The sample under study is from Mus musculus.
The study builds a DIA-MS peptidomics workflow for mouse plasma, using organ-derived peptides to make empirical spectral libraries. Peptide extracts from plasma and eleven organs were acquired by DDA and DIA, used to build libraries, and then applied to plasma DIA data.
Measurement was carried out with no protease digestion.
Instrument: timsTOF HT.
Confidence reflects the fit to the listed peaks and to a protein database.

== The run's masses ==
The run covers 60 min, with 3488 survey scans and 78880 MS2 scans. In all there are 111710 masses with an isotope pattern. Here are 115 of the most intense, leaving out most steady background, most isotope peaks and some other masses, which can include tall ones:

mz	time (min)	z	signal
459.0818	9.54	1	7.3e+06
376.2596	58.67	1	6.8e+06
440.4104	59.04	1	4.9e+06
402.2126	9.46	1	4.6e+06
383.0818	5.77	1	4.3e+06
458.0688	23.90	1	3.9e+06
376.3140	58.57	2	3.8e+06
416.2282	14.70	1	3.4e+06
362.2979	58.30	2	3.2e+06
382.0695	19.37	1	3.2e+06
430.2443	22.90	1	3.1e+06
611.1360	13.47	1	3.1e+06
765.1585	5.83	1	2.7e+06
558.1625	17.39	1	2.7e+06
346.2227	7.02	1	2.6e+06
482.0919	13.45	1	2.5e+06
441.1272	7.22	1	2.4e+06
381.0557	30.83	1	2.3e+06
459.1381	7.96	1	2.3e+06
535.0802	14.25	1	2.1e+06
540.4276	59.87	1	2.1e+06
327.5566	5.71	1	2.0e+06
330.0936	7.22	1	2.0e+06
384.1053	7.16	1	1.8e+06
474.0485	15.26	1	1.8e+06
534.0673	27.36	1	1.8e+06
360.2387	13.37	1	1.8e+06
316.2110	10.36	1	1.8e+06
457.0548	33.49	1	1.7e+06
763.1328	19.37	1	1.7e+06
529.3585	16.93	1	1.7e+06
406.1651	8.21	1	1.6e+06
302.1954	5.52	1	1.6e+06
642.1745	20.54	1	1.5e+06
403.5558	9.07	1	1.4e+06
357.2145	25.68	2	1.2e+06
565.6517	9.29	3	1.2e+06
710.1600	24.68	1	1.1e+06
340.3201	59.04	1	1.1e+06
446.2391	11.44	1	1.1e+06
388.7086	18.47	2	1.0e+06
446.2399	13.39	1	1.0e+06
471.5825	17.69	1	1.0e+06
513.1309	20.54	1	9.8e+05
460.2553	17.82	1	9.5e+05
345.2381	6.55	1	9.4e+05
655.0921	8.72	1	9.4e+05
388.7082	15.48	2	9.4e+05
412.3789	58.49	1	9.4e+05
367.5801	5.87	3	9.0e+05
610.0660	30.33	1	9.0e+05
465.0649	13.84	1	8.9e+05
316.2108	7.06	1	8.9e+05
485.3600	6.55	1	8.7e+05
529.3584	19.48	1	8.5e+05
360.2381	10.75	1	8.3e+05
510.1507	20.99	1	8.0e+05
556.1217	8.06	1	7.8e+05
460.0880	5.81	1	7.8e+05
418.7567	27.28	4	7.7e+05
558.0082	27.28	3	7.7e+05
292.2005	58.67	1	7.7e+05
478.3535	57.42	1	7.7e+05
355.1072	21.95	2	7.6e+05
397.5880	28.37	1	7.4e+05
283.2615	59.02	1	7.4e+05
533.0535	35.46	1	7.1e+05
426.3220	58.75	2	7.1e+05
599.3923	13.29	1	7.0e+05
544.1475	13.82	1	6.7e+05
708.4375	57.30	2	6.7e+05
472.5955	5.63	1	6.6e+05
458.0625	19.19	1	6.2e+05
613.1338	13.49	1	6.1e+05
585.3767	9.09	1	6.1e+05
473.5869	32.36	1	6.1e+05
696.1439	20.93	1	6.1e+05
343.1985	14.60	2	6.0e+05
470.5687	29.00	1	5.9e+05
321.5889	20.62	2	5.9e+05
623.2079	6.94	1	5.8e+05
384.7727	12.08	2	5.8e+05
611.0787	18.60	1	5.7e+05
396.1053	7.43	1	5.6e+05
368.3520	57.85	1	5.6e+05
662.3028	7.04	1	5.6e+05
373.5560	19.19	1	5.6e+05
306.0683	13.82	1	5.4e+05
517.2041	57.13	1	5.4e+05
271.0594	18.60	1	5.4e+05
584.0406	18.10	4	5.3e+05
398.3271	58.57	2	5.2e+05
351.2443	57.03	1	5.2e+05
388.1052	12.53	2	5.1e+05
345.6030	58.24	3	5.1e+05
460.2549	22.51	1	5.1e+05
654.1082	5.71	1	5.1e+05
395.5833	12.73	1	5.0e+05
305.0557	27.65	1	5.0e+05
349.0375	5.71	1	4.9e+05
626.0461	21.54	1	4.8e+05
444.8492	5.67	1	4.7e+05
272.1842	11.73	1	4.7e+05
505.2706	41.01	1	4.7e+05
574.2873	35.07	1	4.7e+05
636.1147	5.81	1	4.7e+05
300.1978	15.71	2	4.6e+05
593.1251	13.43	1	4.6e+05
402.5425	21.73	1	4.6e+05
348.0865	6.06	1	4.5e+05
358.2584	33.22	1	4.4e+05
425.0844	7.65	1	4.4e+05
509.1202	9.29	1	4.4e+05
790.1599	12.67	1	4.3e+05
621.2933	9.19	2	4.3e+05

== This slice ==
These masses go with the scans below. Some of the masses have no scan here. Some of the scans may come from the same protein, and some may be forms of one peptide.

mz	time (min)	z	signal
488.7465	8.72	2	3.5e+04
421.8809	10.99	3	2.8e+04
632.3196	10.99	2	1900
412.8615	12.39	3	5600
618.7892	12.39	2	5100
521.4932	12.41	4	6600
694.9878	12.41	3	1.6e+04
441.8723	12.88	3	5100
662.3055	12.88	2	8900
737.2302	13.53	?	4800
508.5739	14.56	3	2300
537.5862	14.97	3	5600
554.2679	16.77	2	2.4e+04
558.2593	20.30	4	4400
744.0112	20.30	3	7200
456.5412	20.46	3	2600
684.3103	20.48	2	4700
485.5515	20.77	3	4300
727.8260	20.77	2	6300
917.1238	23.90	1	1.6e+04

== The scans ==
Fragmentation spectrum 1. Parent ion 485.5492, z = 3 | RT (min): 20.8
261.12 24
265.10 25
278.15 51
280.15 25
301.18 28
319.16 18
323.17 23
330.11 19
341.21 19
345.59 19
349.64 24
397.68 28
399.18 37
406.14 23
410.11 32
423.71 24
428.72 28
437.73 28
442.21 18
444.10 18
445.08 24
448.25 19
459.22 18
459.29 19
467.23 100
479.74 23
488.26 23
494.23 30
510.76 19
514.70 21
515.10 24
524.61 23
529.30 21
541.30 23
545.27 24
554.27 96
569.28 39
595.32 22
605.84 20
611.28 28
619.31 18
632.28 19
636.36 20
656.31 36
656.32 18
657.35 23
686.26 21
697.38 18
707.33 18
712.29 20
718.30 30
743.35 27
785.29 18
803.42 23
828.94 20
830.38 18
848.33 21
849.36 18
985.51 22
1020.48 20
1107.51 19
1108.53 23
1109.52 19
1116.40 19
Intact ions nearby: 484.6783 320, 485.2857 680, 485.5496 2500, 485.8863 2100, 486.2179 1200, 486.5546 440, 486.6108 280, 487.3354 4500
Peptide candidates:
- SEMSSSGGHFGLKM [high]
Protein: Seminal vesicle secretory protein 5 (Svs5, P30933)
Assigned peaks: 467.23 [y9 2+], 554.27 [y11 2+], 278.15 [y2], 611.28 [y12-NH3 2+], 423.71 [y8 2+], 545.27 [y11-H2O 2+], 261.12 [y2-NH3], 595.32 [y5], 1020.48 [y10], 448.25 [y4], 510.76 [y10 2+], 1107.51 [y11], 330.11 [b3-H2O]

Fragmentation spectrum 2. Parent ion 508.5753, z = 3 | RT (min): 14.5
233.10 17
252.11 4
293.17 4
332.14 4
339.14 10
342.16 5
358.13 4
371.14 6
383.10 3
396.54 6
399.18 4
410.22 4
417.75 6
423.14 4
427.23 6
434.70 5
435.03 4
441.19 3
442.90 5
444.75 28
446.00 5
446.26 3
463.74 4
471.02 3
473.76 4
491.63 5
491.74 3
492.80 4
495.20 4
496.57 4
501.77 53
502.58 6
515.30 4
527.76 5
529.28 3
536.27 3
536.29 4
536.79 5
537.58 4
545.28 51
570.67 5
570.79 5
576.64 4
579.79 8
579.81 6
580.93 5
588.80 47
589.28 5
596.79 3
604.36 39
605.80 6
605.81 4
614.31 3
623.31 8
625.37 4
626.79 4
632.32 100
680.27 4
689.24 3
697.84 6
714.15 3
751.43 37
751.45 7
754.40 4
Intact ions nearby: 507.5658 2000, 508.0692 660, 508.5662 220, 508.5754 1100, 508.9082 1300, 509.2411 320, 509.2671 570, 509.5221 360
Peptide candidates:
- EMSSSGGHFGLKMR [high]
Protein: Seminal vesicle secretory protein 5 (Svs5, P30933)
Assigned peaks: 632.32 [y12 2+], 501.77 [y9 2+], 545.28 [y10 2+], 588.80 [y11 2+], 604.36 [y5], 751.43 [y6], 444.75 [y7 2+], 233.10 [a2], 339.14 [internal-SGGH], 623.31 [y12-H2O 2+], 579.79 [y11-H2O 2+], 697.84 [y13 2+], 252.11 [internal-GGH]

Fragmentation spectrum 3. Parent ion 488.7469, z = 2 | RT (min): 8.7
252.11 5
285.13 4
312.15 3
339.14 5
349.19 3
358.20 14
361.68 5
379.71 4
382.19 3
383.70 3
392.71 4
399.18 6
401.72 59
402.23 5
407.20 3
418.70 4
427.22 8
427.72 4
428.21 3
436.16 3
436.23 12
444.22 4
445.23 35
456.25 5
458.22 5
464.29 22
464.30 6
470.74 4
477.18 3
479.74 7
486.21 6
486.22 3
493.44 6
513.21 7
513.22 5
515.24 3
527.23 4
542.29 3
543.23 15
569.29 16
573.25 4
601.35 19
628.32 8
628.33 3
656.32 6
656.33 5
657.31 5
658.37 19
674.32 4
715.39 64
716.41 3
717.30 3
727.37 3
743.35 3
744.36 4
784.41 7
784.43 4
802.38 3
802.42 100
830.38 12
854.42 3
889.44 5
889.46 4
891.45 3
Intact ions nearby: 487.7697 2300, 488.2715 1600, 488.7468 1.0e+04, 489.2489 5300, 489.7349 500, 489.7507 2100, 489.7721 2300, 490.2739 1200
Peptide candidates:
- SSSGGHFGLK [high]
Protein: Seminal vesicle secretory protein 5 (Svs5, P30933)
Assigned peaks: 802.42 [y8], 715.39 [y7], 401.72 [y8 2+], 445.23 [y9 2+], 464.29 [y4], 601.35 [y5], 658.37 [y6], 358.20 [y7 2+], 436.23 [y9-H2O 2+], 830.38 [b9], 513.21 [b6], 479.74 [precursor-H2O 2+], 784.41 [y8-H2O], 399.18 [internal-GGHF], 252.11 [internal-GGH], 339.14 [internal-SGGH], 889.44 [y9], 285.13 [internal-HF], 392.71 [y8-H2O 2+], 717.30 [b8], 802.38 [a9]

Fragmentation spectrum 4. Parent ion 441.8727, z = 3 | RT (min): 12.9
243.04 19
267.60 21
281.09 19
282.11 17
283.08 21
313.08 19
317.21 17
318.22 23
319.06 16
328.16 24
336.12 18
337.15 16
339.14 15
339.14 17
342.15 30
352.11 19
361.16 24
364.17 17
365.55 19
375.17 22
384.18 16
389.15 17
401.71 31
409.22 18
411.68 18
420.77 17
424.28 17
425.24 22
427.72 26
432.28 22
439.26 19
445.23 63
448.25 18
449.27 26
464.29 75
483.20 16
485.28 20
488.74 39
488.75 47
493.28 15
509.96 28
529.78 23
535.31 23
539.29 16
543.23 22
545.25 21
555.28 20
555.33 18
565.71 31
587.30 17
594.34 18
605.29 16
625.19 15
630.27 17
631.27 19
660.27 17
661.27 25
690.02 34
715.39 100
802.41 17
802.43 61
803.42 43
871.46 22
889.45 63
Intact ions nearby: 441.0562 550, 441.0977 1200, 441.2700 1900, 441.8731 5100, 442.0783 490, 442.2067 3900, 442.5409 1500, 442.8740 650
Relative to scan 1, the neutral mass is about 131.03 Da lighter. Moved by the same mass, divided by the ion's charge: scan 1's y4 to 317.21 (y3 here), y5 to 464.29 (y4 here), y9 2+ to 401.71 (y8 2+ here), y10 to 889.45 (y9 here), y10 2+ to 445.23 (y9 2+ here).
Peptide candidates:
- SEMSSSGGHFGLK [high]
Protein: Seminal vesicle secretory protein 5 (Svs5, P30933)
Assigned peaks: 715.39 [y7], 464.29 [y4], 445.23 [y9 2+], 889.45 [y9], 488.74 [y10 2+], 401.71 [y8 2+], 342.15 [internal-GHF], 871.46 [y9-H2O], 545.25 [y11-H2O 2+], 317.21 [y3], 802.41 [y8], 339.14 [internal-SGGH]

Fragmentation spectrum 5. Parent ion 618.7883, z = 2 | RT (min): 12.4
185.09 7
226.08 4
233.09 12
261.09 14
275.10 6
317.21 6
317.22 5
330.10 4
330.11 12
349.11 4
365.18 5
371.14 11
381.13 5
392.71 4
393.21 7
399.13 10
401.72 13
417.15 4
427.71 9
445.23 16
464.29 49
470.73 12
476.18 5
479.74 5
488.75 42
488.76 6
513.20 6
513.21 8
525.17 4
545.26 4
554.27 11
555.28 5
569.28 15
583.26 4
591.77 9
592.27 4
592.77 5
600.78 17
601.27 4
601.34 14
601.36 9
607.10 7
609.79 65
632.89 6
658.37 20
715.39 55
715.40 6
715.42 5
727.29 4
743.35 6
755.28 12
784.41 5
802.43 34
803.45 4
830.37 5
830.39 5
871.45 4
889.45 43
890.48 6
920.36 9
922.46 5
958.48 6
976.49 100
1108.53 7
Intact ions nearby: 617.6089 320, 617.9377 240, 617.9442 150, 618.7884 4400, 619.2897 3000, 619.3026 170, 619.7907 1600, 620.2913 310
Relative to scan 4, this peptide measures about 87.03 Da lighter. Shared peaks include that scan's y3, y4, y7, y8, y8 2+, y9, y9 2+ and y10 2+.
Peptide candidates:
- EMSSSGGHFGLK [high]
Protein: Seminal vesicle secretory protein 5 (Svs5, P30933)
Assigned peaks: 976.49 [y10], 609.79 [precursor-H2O 2+], 715.39 [y7], 464.29 [y4], 889.45 [y9], 488.75 [y10 2+], 802.43 [y8], 658.37 [y6], 445.23 [y9 2+], 601.34 [y5], 261.09 [b2], 401.72 [y8 2+], 755.28 [b8-H2O], 233.09 [a2], 330.11 [b3-H2O], 554.27 [y11 2+], 920.36 [b9], 958.48 [y10-H2O], 317.22 [y3], 479.74 [y10-H2O 2+], 784.41 [y8-H2O], 417.15 [b4-H2O], 871.45 [y9-H2O], 545.26 [y11-H2O 2+], 392.71 [y8-H2O 2+]

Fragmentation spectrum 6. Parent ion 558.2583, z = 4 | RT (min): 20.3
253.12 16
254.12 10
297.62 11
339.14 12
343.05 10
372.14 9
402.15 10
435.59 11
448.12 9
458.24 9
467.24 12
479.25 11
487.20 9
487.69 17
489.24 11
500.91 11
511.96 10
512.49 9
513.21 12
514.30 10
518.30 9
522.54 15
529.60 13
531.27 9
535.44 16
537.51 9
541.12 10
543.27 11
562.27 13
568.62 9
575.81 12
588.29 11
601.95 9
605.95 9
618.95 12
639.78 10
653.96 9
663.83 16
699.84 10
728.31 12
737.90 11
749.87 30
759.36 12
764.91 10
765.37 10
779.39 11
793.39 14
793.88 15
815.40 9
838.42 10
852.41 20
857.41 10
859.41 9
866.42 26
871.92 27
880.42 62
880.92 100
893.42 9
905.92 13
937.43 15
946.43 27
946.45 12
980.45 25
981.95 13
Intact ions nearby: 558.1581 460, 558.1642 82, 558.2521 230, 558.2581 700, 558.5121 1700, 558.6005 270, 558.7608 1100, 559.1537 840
Peptide candidates:
- SSSGGHFGLKMRGSQAGGGMSSF [low]
Protein: Seminal vesicle secretory protein 5 (Svs5, P30933), if the peptide is right
Assigned peaks: 880.92 [b19 2+ isotope], 880.42 [b19 2+], 980.45 [b21-H2O 2+], 253.12 [y2], 937.43 [b20-NH3 2+], 513.21 [b6], 759.36 [b15 2+], 859.41 [y17 2+]

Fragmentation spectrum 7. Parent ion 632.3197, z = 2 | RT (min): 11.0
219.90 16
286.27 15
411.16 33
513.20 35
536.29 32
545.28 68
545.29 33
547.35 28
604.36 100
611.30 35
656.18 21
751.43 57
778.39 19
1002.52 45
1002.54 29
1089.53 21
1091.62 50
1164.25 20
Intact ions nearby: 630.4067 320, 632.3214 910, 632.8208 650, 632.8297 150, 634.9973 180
Compared with scan 2, this peptide measures about 260.08 Da lighter. The peaks in common include scan 2's y5, y6 and y10 2+.
Peptide candidates:
- SSSGGHFGLKMR [high]
Protein: Seminal vesicle secretory protein 5 (Svs5, P30933)
Assigned peaks: 604.36 [y5], 545.28 [y10 2+], 751.43 [y6], 513.20 [b6], 536.29 [y10-H2O 2+], 1002.54 [y9], 547.35 [y4], 1089.53 [b11]

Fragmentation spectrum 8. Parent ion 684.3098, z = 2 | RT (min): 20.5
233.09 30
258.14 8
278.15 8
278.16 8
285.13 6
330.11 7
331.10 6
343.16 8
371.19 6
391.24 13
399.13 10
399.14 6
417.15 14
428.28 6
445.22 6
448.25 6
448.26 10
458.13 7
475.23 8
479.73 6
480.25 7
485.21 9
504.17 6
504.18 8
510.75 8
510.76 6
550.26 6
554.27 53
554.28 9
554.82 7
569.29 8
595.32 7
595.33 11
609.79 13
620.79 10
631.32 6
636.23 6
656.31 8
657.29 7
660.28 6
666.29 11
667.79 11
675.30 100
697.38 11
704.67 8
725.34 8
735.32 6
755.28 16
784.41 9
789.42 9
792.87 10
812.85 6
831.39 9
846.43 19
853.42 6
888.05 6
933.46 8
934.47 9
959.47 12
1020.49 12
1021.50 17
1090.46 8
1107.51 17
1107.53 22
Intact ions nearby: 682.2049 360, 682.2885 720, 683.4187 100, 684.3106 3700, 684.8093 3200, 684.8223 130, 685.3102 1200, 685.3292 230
Compared with scan 1, the neutral mass is about 87.02 Da lighter. Recurring here: that scan's y2, y4, y5, y10, y10 2+, y11 and y11 2+.
Peptide candidates:
- EMSSSGGHFGLKM [high]
Protein: Seminal vesicle secretory protein 5 (Svs5, P30933)
Assigned peaks: 675.30 [precursor-H2O 2+], 554.27 [y11 2+], 233.09 [a2], 1107.53 [y11], 846.43 [y8], 755.28 [b8-H2O], 417.15 [b4-H2O], 609.79 [b12 2+], 391.24 [y3], 1020.49 [y10], 595.33 [y5], 448.26 [y4], 934.47 [y9 isotope], 789.42 [y7], 504.18 [b5-H2O], 278.16 [y2], 510.75 [y10 2+], 1090.46 [b11], 933.46 [y9], 330.11 [b3-H2O], 636.23 [b7]

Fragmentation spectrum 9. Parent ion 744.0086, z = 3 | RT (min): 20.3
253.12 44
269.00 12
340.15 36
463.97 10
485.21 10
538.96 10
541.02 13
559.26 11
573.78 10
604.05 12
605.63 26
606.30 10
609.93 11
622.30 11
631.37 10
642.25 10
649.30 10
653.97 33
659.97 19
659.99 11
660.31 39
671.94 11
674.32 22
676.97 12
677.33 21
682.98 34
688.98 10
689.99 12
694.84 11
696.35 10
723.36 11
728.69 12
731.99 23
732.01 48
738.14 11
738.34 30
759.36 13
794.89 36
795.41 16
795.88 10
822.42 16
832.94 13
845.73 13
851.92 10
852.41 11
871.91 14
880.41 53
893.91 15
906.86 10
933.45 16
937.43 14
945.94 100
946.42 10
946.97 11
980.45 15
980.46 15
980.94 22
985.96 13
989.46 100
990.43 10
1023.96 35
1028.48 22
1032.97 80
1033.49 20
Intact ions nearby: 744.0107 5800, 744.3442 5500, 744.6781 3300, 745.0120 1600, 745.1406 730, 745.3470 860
Peptide candidates:
- SSSGGHFGLKMRGSQAGGGMSSF [fairly high]
Protein: Seminal vesicle secretory protein 5 (Svs5, P30933)
Assigned peaks: 945.94 [b20 2+], 989.46 [b21 2+], 1032.97 [b22 2+], 880.41 [b19 2+], 253.12 [y2], 340.15 [y3], 794.89 [b16 2+], 1023.96 [b22-H2O 2+], 738.34 [precursor-NH3 3+], 1028.48 [y21 2+], 980.94 [b21-NH3 2+], 980.45 [b21-H2O 2+], 871.91 [b19-NH3 2+], 937.43 [b20-NH3 2+], 759.36 [b15 2+], 851.92 [b18 2+], 642.25 [y7]

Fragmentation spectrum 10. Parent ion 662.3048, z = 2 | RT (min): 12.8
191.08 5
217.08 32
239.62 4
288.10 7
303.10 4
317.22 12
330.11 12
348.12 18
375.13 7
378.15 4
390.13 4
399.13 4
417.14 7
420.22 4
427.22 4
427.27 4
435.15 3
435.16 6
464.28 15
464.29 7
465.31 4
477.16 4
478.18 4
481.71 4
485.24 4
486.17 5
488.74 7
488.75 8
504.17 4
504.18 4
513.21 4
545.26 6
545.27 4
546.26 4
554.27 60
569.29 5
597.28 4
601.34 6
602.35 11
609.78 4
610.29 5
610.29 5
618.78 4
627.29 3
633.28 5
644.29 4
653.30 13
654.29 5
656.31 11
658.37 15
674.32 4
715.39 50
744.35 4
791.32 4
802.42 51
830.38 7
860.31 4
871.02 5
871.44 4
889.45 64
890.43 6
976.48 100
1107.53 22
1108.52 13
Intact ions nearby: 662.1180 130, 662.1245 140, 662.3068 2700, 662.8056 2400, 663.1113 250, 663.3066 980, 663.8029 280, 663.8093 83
The same neutral mass as scan 4, in a different charge state and at about the same time. Recurring here: scan 4's y3, y4, y7, y8, y9 and y10 2+.
Peptide candidates:
- SEMSSSGGHFGLK [high]
Protein: Seminal vesicle secretory protein 5 (Svs5, P30933)
Assigned peaks: 976.48 [y10], 889.45 [y9], 554.27 [y11 2+], 802.42 [y8], 715.39 [y7], 217.08 [b2], 1107.53 [y11], 348.12 [b3], 658.37 [y6], 464.28 [y4], 653.30 [precursor-H2O 2+], 330.11 [b3-H2O], 317.22 [y3], 488.75 [y10 2+], 417.14 [b4-H2O], 545.26 [y11-H2O 2+], 601.34 [y5], 435.16 [b4], 610.29 [y12-NH3 2+], 860.31 [b9], 618.78 [y12 2+], 871.44 [y9-H2O], 504.18 [b5-H2O], 609.78 [y12-H2O 2+]

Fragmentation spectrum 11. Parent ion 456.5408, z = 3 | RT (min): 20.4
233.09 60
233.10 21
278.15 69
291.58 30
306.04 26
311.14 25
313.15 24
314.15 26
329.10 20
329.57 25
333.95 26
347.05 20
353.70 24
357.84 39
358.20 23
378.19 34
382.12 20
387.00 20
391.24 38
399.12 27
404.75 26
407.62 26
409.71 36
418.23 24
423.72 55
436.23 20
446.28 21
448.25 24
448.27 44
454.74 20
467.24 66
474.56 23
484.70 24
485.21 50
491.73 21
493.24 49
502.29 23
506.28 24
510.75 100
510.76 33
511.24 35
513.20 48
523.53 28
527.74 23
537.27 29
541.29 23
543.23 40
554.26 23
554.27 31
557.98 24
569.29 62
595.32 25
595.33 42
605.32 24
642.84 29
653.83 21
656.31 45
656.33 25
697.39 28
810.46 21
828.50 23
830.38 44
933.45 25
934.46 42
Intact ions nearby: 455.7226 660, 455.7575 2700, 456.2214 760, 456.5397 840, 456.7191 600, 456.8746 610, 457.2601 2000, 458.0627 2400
The same neutral mass as scan 8, in a different charge state and at about the same time. Recurring here: scan 8's y2, y3, y4, y5, y10 2+ and y11 2+.
Peptide candidates:
- EMSSSGGHFGLKM [high]
Protein: Seminal vesicle secretory protein 5 (Svs5, P30933)
Assigned peaks: 510.75 [y10 2+], 278.15 [y2], 467.24 [y9 2+], 233.09 [a2], 423.72 [y8 2+], 448.27 [y4], 595.33 [y5], 391.24 [y3], 554.27 [y11 2+], 446.28 [internal-FGLK]

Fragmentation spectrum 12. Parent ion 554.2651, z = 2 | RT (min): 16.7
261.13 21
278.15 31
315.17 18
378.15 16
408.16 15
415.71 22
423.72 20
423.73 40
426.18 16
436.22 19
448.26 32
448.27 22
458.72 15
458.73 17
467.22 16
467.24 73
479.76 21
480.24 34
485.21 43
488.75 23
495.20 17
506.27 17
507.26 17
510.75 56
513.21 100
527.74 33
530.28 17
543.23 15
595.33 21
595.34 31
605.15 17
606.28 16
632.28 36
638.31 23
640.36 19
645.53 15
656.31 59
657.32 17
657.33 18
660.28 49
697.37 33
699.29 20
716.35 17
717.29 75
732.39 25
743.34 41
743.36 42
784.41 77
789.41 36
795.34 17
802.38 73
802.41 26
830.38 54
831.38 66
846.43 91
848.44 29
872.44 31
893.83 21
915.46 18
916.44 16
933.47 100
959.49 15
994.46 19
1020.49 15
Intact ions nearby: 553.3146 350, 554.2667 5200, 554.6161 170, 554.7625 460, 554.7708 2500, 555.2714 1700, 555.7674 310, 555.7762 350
Compared with scan 3, the neutral mass is about 131.04 Da heavier. The peaks in common include scan 3's b6, b8 and b9. Shifted by that mass, divided by the ion's charge: that scan's y4 to 595.33 (y5 here), y5 to 732.39 (y6 here), y6 to 789.41 (y7 here), y7 to 846.43 (y8 here), y7 2+ to 423.72 (y8 2+ here).
Peptide candidates:
- SSSGGHFGLKM [high]
Protein: Seminal vesicle secretory protein 5 (Svs5, P30933)
Assigned peaks: 933.47 [y9], 513.21 [b6], 846.43 [y8], 717.29 [b8], 467.24 [y9 2+], 802.38 [a9], 510.75 [y10 2+], 830.38 [b9], 660.28 [b7], 485.21 [a6], 789.41 [y7], 632.28 [a7], 448.26 [y4], 278.15 [y2], 732.39 [y6], 261.13 [y2-NH3], 595.33 [y5], 423.72 [y8 2+], 699.29 [b8-H2O], 915.46 [y9-H2O], 495.20 [b6-H2O], 916.44 [y9-NH3], 458.72 [y9-NH3 2+], 1020.49 [y10]

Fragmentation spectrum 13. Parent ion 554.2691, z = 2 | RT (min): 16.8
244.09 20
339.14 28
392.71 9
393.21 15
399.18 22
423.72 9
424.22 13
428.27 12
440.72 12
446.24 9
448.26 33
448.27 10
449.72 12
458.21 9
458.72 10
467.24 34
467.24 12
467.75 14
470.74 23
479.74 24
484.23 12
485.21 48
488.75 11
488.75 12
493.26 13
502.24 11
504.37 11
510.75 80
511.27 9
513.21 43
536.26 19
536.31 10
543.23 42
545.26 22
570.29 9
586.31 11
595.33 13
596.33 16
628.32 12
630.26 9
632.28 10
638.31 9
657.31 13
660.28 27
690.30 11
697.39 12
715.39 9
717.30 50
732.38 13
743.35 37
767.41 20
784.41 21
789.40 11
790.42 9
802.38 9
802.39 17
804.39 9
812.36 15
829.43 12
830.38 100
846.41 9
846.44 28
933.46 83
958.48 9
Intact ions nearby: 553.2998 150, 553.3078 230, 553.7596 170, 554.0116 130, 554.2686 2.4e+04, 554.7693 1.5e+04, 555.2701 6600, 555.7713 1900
Same precursor as scan 12 and at about the same time. The peaks in common include that scan's y5, y6, y7, y8, y8 2+, y9, y9 2+ and y10 2+.
Peptide candidates:
- SSSGGHFGLKM [high]
Protein: Seminal vesicle secretory protein 5 (Svs5, P30933)
Assigned peaks: 830.38 [b9], 933.46 [y9], 510.75 [y10 2+], 717.30 [b8], 485.21 [a6], 513.21 [b6], 467.24 [y9 2+], 448.26 [y4], 339.14 [internal-SGGH], 846.44 [y8], 660.28 [b7], 479.74 [b10 2+], 470.74 [b10-H2O 2+], 399.18 [internal-GGHF], 545.26 [precursor-H2O 2+], 244.09 [b3-H2O], 802.39 [a9], 812.36 [b9-H2O], 595.33 [y5], 732.38 [y6], 789.40 [y7], 502.24 [y10-NH3 2+], 458.72 [y9-NH3 2+], 632.28 [a7], 958.48 [b10], 423.72 [y8 2+]

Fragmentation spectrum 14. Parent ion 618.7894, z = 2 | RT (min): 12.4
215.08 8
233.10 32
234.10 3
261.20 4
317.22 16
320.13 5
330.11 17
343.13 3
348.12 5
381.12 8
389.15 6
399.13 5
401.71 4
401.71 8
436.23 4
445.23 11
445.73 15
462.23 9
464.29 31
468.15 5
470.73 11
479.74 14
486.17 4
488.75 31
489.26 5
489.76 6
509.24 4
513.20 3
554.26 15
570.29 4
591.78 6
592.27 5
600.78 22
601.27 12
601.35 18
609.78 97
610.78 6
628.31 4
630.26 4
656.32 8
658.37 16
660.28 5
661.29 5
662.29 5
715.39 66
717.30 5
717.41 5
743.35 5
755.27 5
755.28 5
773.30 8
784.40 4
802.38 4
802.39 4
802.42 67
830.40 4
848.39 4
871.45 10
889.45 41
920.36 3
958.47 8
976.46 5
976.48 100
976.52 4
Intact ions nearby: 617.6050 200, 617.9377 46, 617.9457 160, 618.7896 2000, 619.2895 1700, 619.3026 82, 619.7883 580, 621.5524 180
Same precursor as scan 5 and at about the same time. Shared peaks include that scan's y7, y8, y8 2+, y9, y9 2+, y10, y10 2+ and y11 2+.
Peptide candidates:
- EMSSSGGHFGLK [high]
Protein: Seminal vesicle secretory protein 5 (Svs5, P30933)
Assigned peaks: 976.48 [y10], 609.78 [precursor-H2O 2+], 802.42 [y8], 715.39 [y7], 889.45 [y9], 233.10 [a2], 464.29 [y4], 488.75 [y10 2+], 601.35 [y5], 330.11 [b3-H2O], 317.22 [y3], 658.37 [y6], 554.26 [y11 2+], 479.74 [y10-H2O 2+], 445.23 [y9 2+], 871.45 [y9-H2O], 401.71 [y8 2+], 958.47 [y10-H2O], 320.13 [a3], 348.12 [b3], 755.28 [b8-H2O], 436.23 [y9-H2O 2+], 784.40 [y8-H2O], 920.36 [b9]

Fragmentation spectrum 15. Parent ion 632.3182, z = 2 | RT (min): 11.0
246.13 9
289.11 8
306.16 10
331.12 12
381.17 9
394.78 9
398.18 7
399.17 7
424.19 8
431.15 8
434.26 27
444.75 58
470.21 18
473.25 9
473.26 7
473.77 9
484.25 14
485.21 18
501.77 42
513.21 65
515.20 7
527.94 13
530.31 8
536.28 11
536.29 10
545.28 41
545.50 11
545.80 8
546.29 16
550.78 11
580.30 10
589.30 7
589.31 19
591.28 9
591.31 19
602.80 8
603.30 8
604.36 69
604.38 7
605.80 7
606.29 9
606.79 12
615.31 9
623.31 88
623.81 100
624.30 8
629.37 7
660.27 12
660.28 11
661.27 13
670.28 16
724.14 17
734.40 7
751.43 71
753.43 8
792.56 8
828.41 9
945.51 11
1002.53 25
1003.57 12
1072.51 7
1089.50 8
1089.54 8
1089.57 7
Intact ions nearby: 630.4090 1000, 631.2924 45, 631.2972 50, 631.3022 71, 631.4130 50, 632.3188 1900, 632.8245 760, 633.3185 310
Same precursor as scan 7 and at about the same time. Recurring here: that scan's b6, y5, y6, y9 and y10 2+.
Peptide candidates:
- SSSGGHFGLKMR [high]
Protein: Seminal vesicle secretory protein 5 (Svs5, P30933)
Assigned peaks: 623.81 [precursor-NH3 2+], 623.31 [precursor-H2O 2+], 751.43 [y6], 604.36 [y5], 513.21 [b6], 444.75 [y7 2+], 501.77 [y9 2+], 545.28 [y10 2+], 434.26 [y3], 1002.53 [y9], 485.21 [a6], 660.27 [b7], 536.28 [y10-H2O 2+], 945.51 [y8], 306.16 [y2], 289.11 [internal-SSGG], 530.31 [y4-NH3], 1089.50 [b11], 473.26 [y8 2+], 1089.57 [y10], 734.40 [y6-NH3], 1072.51 [b11-NH3]

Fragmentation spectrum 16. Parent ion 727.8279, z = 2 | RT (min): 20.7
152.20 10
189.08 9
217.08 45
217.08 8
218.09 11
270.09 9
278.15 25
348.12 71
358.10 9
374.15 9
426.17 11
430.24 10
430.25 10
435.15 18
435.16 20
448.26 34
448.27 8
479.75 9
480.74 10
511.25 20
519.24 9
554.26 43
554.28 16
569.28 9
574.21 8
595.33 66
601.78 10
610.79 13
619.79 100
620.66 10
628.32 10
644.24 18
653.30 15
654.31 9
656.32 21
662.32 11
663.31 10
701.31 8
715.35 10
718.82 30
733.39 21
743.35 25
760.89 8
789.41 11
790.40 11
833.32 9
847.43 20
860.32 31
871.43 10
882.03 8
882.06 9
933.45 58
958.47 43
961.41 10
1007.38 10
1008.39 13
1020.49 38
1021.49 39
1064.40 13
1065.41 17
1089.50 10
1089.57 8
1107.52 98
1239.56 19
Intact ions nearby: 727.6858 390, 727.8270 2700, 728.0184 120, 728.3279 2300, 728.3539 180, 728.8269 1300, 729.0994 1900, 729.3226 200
The same neutral mass as scan 1, at another charge and at about the same time. Shared peaks include that scan's y2, y4, y5, y10, y11 and y11 2+.
Peptide candidates:
- SEMSSSGGHFGLKM [high]
Protein: Seminal vesicle secretory protein 5 (Svs5, P30933)
Assigned peaks: 619.79 [y12 2+], 1107.52 [y11], 348.12 [b3], 595.33 [y5], 933.45 [y9], 554.26 [y11 2+], 1021.49 [y10 isotope], 1020.49 [y10], 448.26 [y4], 860.32 [b9], 718.82 [precursor-H2O 2+], 278.15 [y2], 435.15 [b4], 1065.41 [b11 isotope], 653.30 [b13 2+], 1064.40 [b11], 610.79 [y12-H2O 2+], 789.41 [y7], 715.35 [y6-NH3], 1007.38 [b10], 1089.50 [y11-H2O], 217.08 [b2]

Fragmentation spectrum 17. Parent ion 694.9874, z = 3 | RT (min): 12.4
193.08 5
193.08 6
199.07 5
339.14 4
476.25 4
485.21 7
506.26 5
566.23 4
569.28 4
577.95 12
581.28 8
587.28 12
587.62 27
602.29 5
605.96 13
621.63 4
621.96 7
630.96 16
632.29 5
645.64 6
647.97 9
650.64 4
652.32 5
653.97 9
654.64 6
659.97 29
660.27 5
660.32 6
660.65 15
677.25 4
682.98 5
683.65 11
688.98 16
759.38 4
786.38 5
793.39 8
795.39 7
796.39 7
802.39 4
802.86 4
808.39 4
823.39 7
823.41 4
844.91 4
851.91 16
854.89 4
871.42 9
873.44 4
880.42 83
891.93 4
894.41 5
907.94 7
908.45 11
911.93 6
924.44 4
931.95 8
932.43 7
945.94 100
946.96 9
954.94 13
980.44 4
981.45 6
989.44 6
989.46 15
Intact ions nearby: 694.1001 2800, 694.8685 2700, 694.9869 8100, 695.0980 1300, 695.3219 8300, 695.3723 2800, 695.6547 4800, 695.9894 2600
Against scan 9, this peptide measures about 147.06 Da lighter. Shared peaks include scan 9's b18 2+, b19 2+, b20 2+ and b21 2+. Shifted by that mass, divided by the ion's charge: that scan's y3 to 193.08 (y2 here), y21 2+ to 954.94 (y20 2+ here).
Peptide candidates:
- SSSGGHFGLKMRGSQAGGGMSS [fairly high]
Protein: Seminal vesicle secretory protein 5 (Svs5, P30933)
Assigned peaks: 945.94 [b20 2+], 880.42 [b19 2+], 851.91 [b18 2+], 688.98 [precursor-H2O 3+], 989.46 [b21 2+], 954.94 [y20 2+], 871.42 [b19-H2O 2+], 823.39 [b17 2+], 193.08 [y2], 786.38 [b16-NH3 2+], 660.27 [b7], 980.44 [b21-H2O 2+], 677.25 [y8-NH3], 566.23 [y7], 759.38 [b15 2+], 339.14 [internal-SGGH]

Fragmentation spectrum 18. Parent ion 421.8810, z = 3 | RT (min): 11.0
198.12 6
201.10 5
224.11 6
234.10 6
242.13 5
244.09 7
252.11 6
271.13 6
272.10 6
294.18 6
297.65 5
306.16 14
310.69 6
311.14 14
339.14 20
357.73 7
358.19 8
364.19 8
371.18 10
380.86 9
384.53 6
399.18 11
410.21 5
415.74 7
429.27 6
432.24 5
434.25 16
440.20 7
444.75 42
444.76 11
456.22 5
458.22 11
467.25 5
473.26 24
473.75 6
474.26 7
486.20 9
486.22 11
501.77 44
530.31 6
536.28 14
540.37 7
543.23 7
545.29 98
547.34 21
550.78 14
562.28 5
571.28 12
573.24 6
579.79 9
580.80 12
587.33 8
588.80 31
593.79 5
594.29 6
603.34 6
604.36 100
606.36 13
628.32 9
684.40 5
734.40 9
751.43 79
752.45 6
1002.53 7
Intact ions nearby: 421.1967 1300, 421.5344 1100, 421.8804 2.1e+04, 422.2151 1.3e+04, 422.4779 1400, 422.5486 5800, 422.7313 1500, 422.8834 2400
Same neutral mass as scan 15, at another charge and at about the same time. The peaks in common include scan 15's y3, y5, y6, y7 2+, y8 2+, y9, y9 2+ and y10 2+.
Peptide candidates:
- SSSGGHFGLKMR [high]
Protein: Seminal vesicle secretory protein 5 (Svs5, P30933)
Assigned peaks: 604.36 [y5], 545.29 [y10 2+], 751.43 [y6], 501.77 [y9 2+], 444.75 [y7 2+], 588.80 [y11 2+], 473.26 [y8 2+], 547.34 [y4], 434.25 [y3], 536.28 [y10-H2O 2+], 399.18 [internal-GGHF], 734.40 [y6-NH3], 579.79 [y11-H2O 2+], 587.33 [y5-NH3], 244.09 [b3-H2O], 1002.53 [y9], 252.11 [internal-GGH]

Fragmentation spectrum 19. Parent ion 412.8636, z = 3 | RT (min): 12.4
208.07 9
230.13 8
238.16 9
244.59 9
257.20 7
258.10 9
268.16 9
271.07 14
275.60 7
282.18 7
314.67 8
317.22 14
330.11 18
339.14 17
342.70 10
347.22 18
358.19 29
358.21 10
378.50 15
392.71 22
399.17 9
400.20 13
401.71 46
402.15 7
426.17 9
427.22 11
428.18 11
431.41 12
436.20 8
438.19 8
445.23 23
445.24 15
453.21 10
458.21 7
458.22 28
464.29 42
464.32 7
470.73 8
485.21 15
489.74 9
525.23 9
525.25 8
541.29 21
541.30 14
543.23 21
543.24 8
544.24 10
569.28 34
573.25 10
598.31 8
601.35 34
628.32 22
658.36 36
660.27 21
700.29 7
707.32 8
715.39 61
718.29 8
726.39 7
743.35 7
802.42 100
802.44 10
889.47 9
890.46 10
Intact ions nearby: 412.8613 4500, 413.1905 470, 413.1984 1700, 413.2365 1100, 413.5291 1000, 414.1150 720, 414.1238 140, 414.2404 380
The same neutral mass as scan 14, at another charge and at about the same time. Shared peaks include scan 14's y3, y4, y5, y6, y7, y8, y8 2+ and y9 2+.
Peptide candidates:
- EMSSSGGHFGLK [high]
Protein: Seminal vesicle secretory protein 5 (Svs5, P30933)
Assigned peaks: 802.42 [y8], 715.39 [y7], 401.71 [y8 2+], 464.29 [y4], 658.36 [y6], 601.35 [y5], 358.19 [y7 2+], 445.23 [y9 2+], 392.71 [y8-H2O 2+], 330.11 [b3-H2O], 339.14 [internal-SGGH], 317.22 [y3], 399.17 [internal-GGHF]

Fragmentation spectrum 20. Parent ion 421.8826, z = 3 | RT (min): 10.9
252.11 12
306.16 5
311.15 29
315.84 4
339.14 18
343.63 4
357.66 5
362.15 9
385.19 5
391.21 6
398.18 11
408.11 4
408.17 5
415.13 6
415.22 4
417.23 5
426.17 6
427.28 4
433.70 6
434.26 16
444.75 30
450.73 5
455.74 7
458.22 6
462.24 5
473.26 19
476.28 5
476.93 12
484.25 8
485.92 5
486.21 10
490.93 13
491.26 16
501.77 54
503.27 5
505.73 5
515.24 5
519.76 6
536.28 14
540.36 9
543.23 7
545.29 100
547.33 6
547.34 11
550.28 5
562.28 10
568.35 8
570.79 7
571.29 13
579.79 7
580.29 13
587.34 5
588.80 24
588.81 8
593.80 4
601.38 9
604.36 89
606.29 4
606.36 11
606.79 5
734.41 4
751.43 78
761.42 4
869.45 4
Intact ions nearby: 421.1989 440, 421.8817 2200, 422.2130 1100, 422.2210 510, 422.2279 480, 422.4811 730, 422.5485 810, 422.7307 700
The same neutral mass as scan 7, in a different charge state and at about the same time. The peaks in common include scan 7's y4, y5, y6 and y10 2+.
Peptide candidates:
- SSSGGHFGLKMR [high]
Protein: Seminal vesicle secretory protein 5 (Svs5, P30933)
Assigned peaks: 545.29 [y10 2+], 604.36 [y5], 751.43 [y6], 501.77 [y9 2+], 444.75 [y7 2+], 588.80 [y11 2+], 473.26 [y8 2+], 434.26 [y3], 536.28 [y10-H2O 2+], 580.29 [y11-NH3 2+], 547.34 [y4], 579.79 [y11-H2O 2+], 417.23 [y3-NH3], 306.16 [y2], 587.34 [y5-NH3], 734.41 [y6-NH3]

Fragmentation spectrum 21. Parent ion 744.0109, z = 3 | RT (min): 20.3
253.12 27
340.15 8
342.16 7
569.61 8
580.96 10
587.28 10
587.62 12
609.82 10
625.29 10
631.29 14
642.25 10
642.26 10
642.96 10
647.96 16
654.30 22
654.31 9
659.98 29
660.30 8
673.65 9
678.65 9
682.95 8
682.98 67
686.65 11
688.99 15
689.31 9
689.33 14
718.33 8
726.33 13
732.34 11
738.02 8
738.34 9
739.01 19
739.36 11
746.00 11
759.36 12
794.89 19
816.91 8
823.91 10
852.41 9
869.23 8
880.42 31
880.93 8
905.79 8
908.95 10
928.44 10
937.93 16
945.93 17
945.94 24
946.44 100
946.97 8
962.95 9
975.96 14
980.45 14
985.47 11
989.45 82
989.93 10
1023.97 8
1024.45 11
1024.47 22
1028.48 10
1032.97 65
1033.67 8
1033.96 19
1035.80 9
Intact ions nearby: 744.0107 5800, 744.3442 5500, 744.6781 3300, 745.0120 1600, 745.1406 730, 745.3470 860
The same precursor as scan 9 and at about the same time. Shared peaks include scan 9's b19 2+, b20 2+, b21 2+, b22 2+, y2, y3, y7 and y21 2+.
Peptide candidates:
- SSSGGHFGLKMRGSQAGGGMSSF [fairly high]
Protein: Seminal vesicle secretory protein 5 (Svs5, P30933)
Assigned peaks: 989.45 [b21 2+], 1032.97 [b22 2+], 880.42 [b19 2+], 253.12 [y2], 945.94 [b20 2+], 794.89 [b16 2+], 980.45 [b21-H2O 2+], 975.96 [y20-H2O 2+], 759.36 [b15 2+], 1024.45 [b22-NH3 2+], 642.25 [y7], 642.26 [b7-H2O], 1028.48 [y21 2+], 738.34 [precursor-NH3 3+], 1023.97 [b22-H2O 2+], 340.15 [y3]

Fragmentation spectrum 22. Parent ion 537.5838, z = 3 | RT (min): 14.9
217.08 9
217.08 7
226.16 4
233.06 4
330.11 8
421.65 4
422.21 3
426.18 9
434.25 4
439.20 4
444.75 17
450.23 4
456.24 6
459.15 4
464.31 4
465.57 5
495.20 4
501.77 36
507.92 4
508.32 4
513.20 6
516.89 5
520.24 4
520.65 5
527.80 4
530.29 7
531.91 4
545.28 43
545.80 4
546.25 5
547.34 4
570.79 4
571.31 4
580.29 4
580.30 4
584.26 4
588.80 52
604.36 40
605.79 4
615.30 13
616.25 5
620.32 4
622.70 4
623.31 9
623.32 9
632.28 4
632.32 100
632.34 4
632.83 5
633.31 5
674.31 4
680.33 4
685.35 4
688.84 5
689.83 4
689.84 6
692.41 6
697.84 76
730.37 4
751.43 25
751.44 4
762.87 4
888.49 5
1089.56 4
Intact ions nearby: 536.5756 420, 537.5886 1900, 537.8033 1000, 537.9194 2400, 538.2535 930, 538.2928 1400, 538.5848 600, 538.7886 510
Against scan 2, this peptide measures about 87.03 Da heavier. Recurring here: that scan's y5, y6, y7 2+, y9 2+, y10 2+, y11 2+, y12 2+ and y13 2+.
Peptide candidates:
- SEMSSSGGHFGLKMR [high]
Protein: Seminal vesicle secretory protein 5 (Svs5, P30933)
Assigned peaks: 632.32 [y12 2+], 697.84 [y13 2+], 588.80 [y11 2+], 545.28 [y10 2+], 604.36 [y5], 501.77 [y9 2+], 751.43 [y6], 444.75 [y7 2+], 623.31 [y12-H2O 2+], 330.11 [b3-H2O], 217.08 [b2], 888.49 [y7], 688.84 [y13-H2O 2+], 531.91 [precursor-NH3 3+], 547.34 [y4], 434.25 [y3], 495.20 [b10-H2O 2+], 421.65 [b9-H2O 2+], 1089.56 [y10], 580.29 [y11-NH3 2+]

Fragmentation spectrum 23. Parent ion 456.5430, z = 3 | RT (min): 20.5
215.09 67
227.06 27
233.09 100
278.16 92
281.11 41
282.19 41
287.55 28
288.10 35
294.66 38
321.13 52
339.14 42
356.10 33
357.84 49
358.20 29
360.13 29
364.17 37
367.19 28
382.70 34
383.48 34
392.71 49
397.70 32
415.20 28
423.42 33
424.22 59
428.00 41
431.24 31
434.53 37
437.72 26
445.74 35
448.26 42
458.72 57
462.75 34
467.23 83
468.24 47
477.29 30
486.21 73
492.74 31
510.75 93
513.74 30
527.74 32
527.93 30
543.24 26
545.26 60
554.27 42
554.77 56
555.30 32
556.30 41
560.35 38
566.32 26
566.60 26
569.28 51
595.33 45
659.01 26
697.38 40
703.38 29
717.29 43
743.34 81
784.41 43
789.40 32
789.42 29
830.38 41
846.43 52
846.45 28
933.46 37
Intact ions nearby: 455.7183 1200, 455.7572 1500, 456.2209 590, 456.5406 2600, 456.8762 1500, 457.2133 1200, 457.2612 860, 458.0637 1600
Same neutral mass as scan 8, at another charge and at about the same time. Shared peaks include that scan's y2, y4, y5, y7, y8, y9, y10 2+ and y11 2+.
Peptide candidates:
- EMSSSGGHFGLKM [high]
Protein: Seminal vesicle secretory protein 5 (Svs5, P30933)
Assigned peaks: 233.09 [a2], 510.75 [y10 2+], 278.16 [y2], 467.23 [y9 2+], 545.26 [y11-H2O 2+], 458.72 [y9-NH3 2+], 846.43 [y8], 595.33 [y5], 339.14 [internal-SGGH], 448.26 [y4], 554.27 [y11 2+], 933.46 [y9], 789.40 [y7], 415.20 [y8-NH3 2+]

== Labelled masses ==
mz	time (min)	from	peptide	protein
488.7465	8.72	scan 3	SSSGGHFGLK	Svs5
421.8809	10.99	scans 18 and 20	SSSGGHFGLKMR	Svs5
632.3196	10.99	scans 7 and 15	SSSGGHFGLKMR	Svs5
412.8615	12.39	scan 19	EMSSSGGHFGLK	Svs5
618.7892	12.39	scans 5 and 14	EMSSSGGHFGLK	Svs5
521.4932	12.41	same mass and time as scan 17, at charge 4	SSSGGHFGLKMRGSQAGGGMSS	Svs5
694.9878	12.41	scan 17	SSSGGHFGLKMRGSQAGGGMSS	Svs5
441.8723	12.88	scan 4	SEMSSSGGHFGLK	Svs5
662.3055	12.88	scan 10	SEMSSSGGHFGLK	Svs5
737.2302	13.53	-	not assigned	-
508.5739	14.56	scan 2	EMSSSGGHFGLKMR	Svs5
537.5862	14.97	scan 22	SEMSSSGGHFGLKMR	Svs5
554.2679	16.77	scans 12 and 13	SSSGGHFGLKM	Svs5
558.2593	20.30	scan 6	SSSGGHFGLKMRGSQAGGGMSSF (uncertain)	Svs5, if the peptide is right
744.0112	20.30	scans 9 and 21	SSSGGHFGLKMRGSQAGGGMSSF	Svs5
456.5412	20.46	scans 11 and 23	EMSSSGGHFGLKM	Svs5
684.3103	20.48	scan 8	EMSSSGGHFGLKM	Svs5
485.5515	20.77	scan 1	SEMSSSGGHFGLKM	Svs5
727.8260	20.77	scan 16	SEMSSSGGHFGLKM	Svs5
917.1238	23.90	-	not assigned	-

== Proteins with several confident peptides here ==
- Scans 1, 2, 3, 4, 5, 7, 8, 9, 10, 11, 12, 13, 14, 15, 16, 17, 18, 19, 20, 21, 22 and 23: 11 peptides of Seminal vesicle secretory protein 5 (Svs5, P30933). These scans cover residues 87-112 of its 122 residues. Scan 6 may belong here too.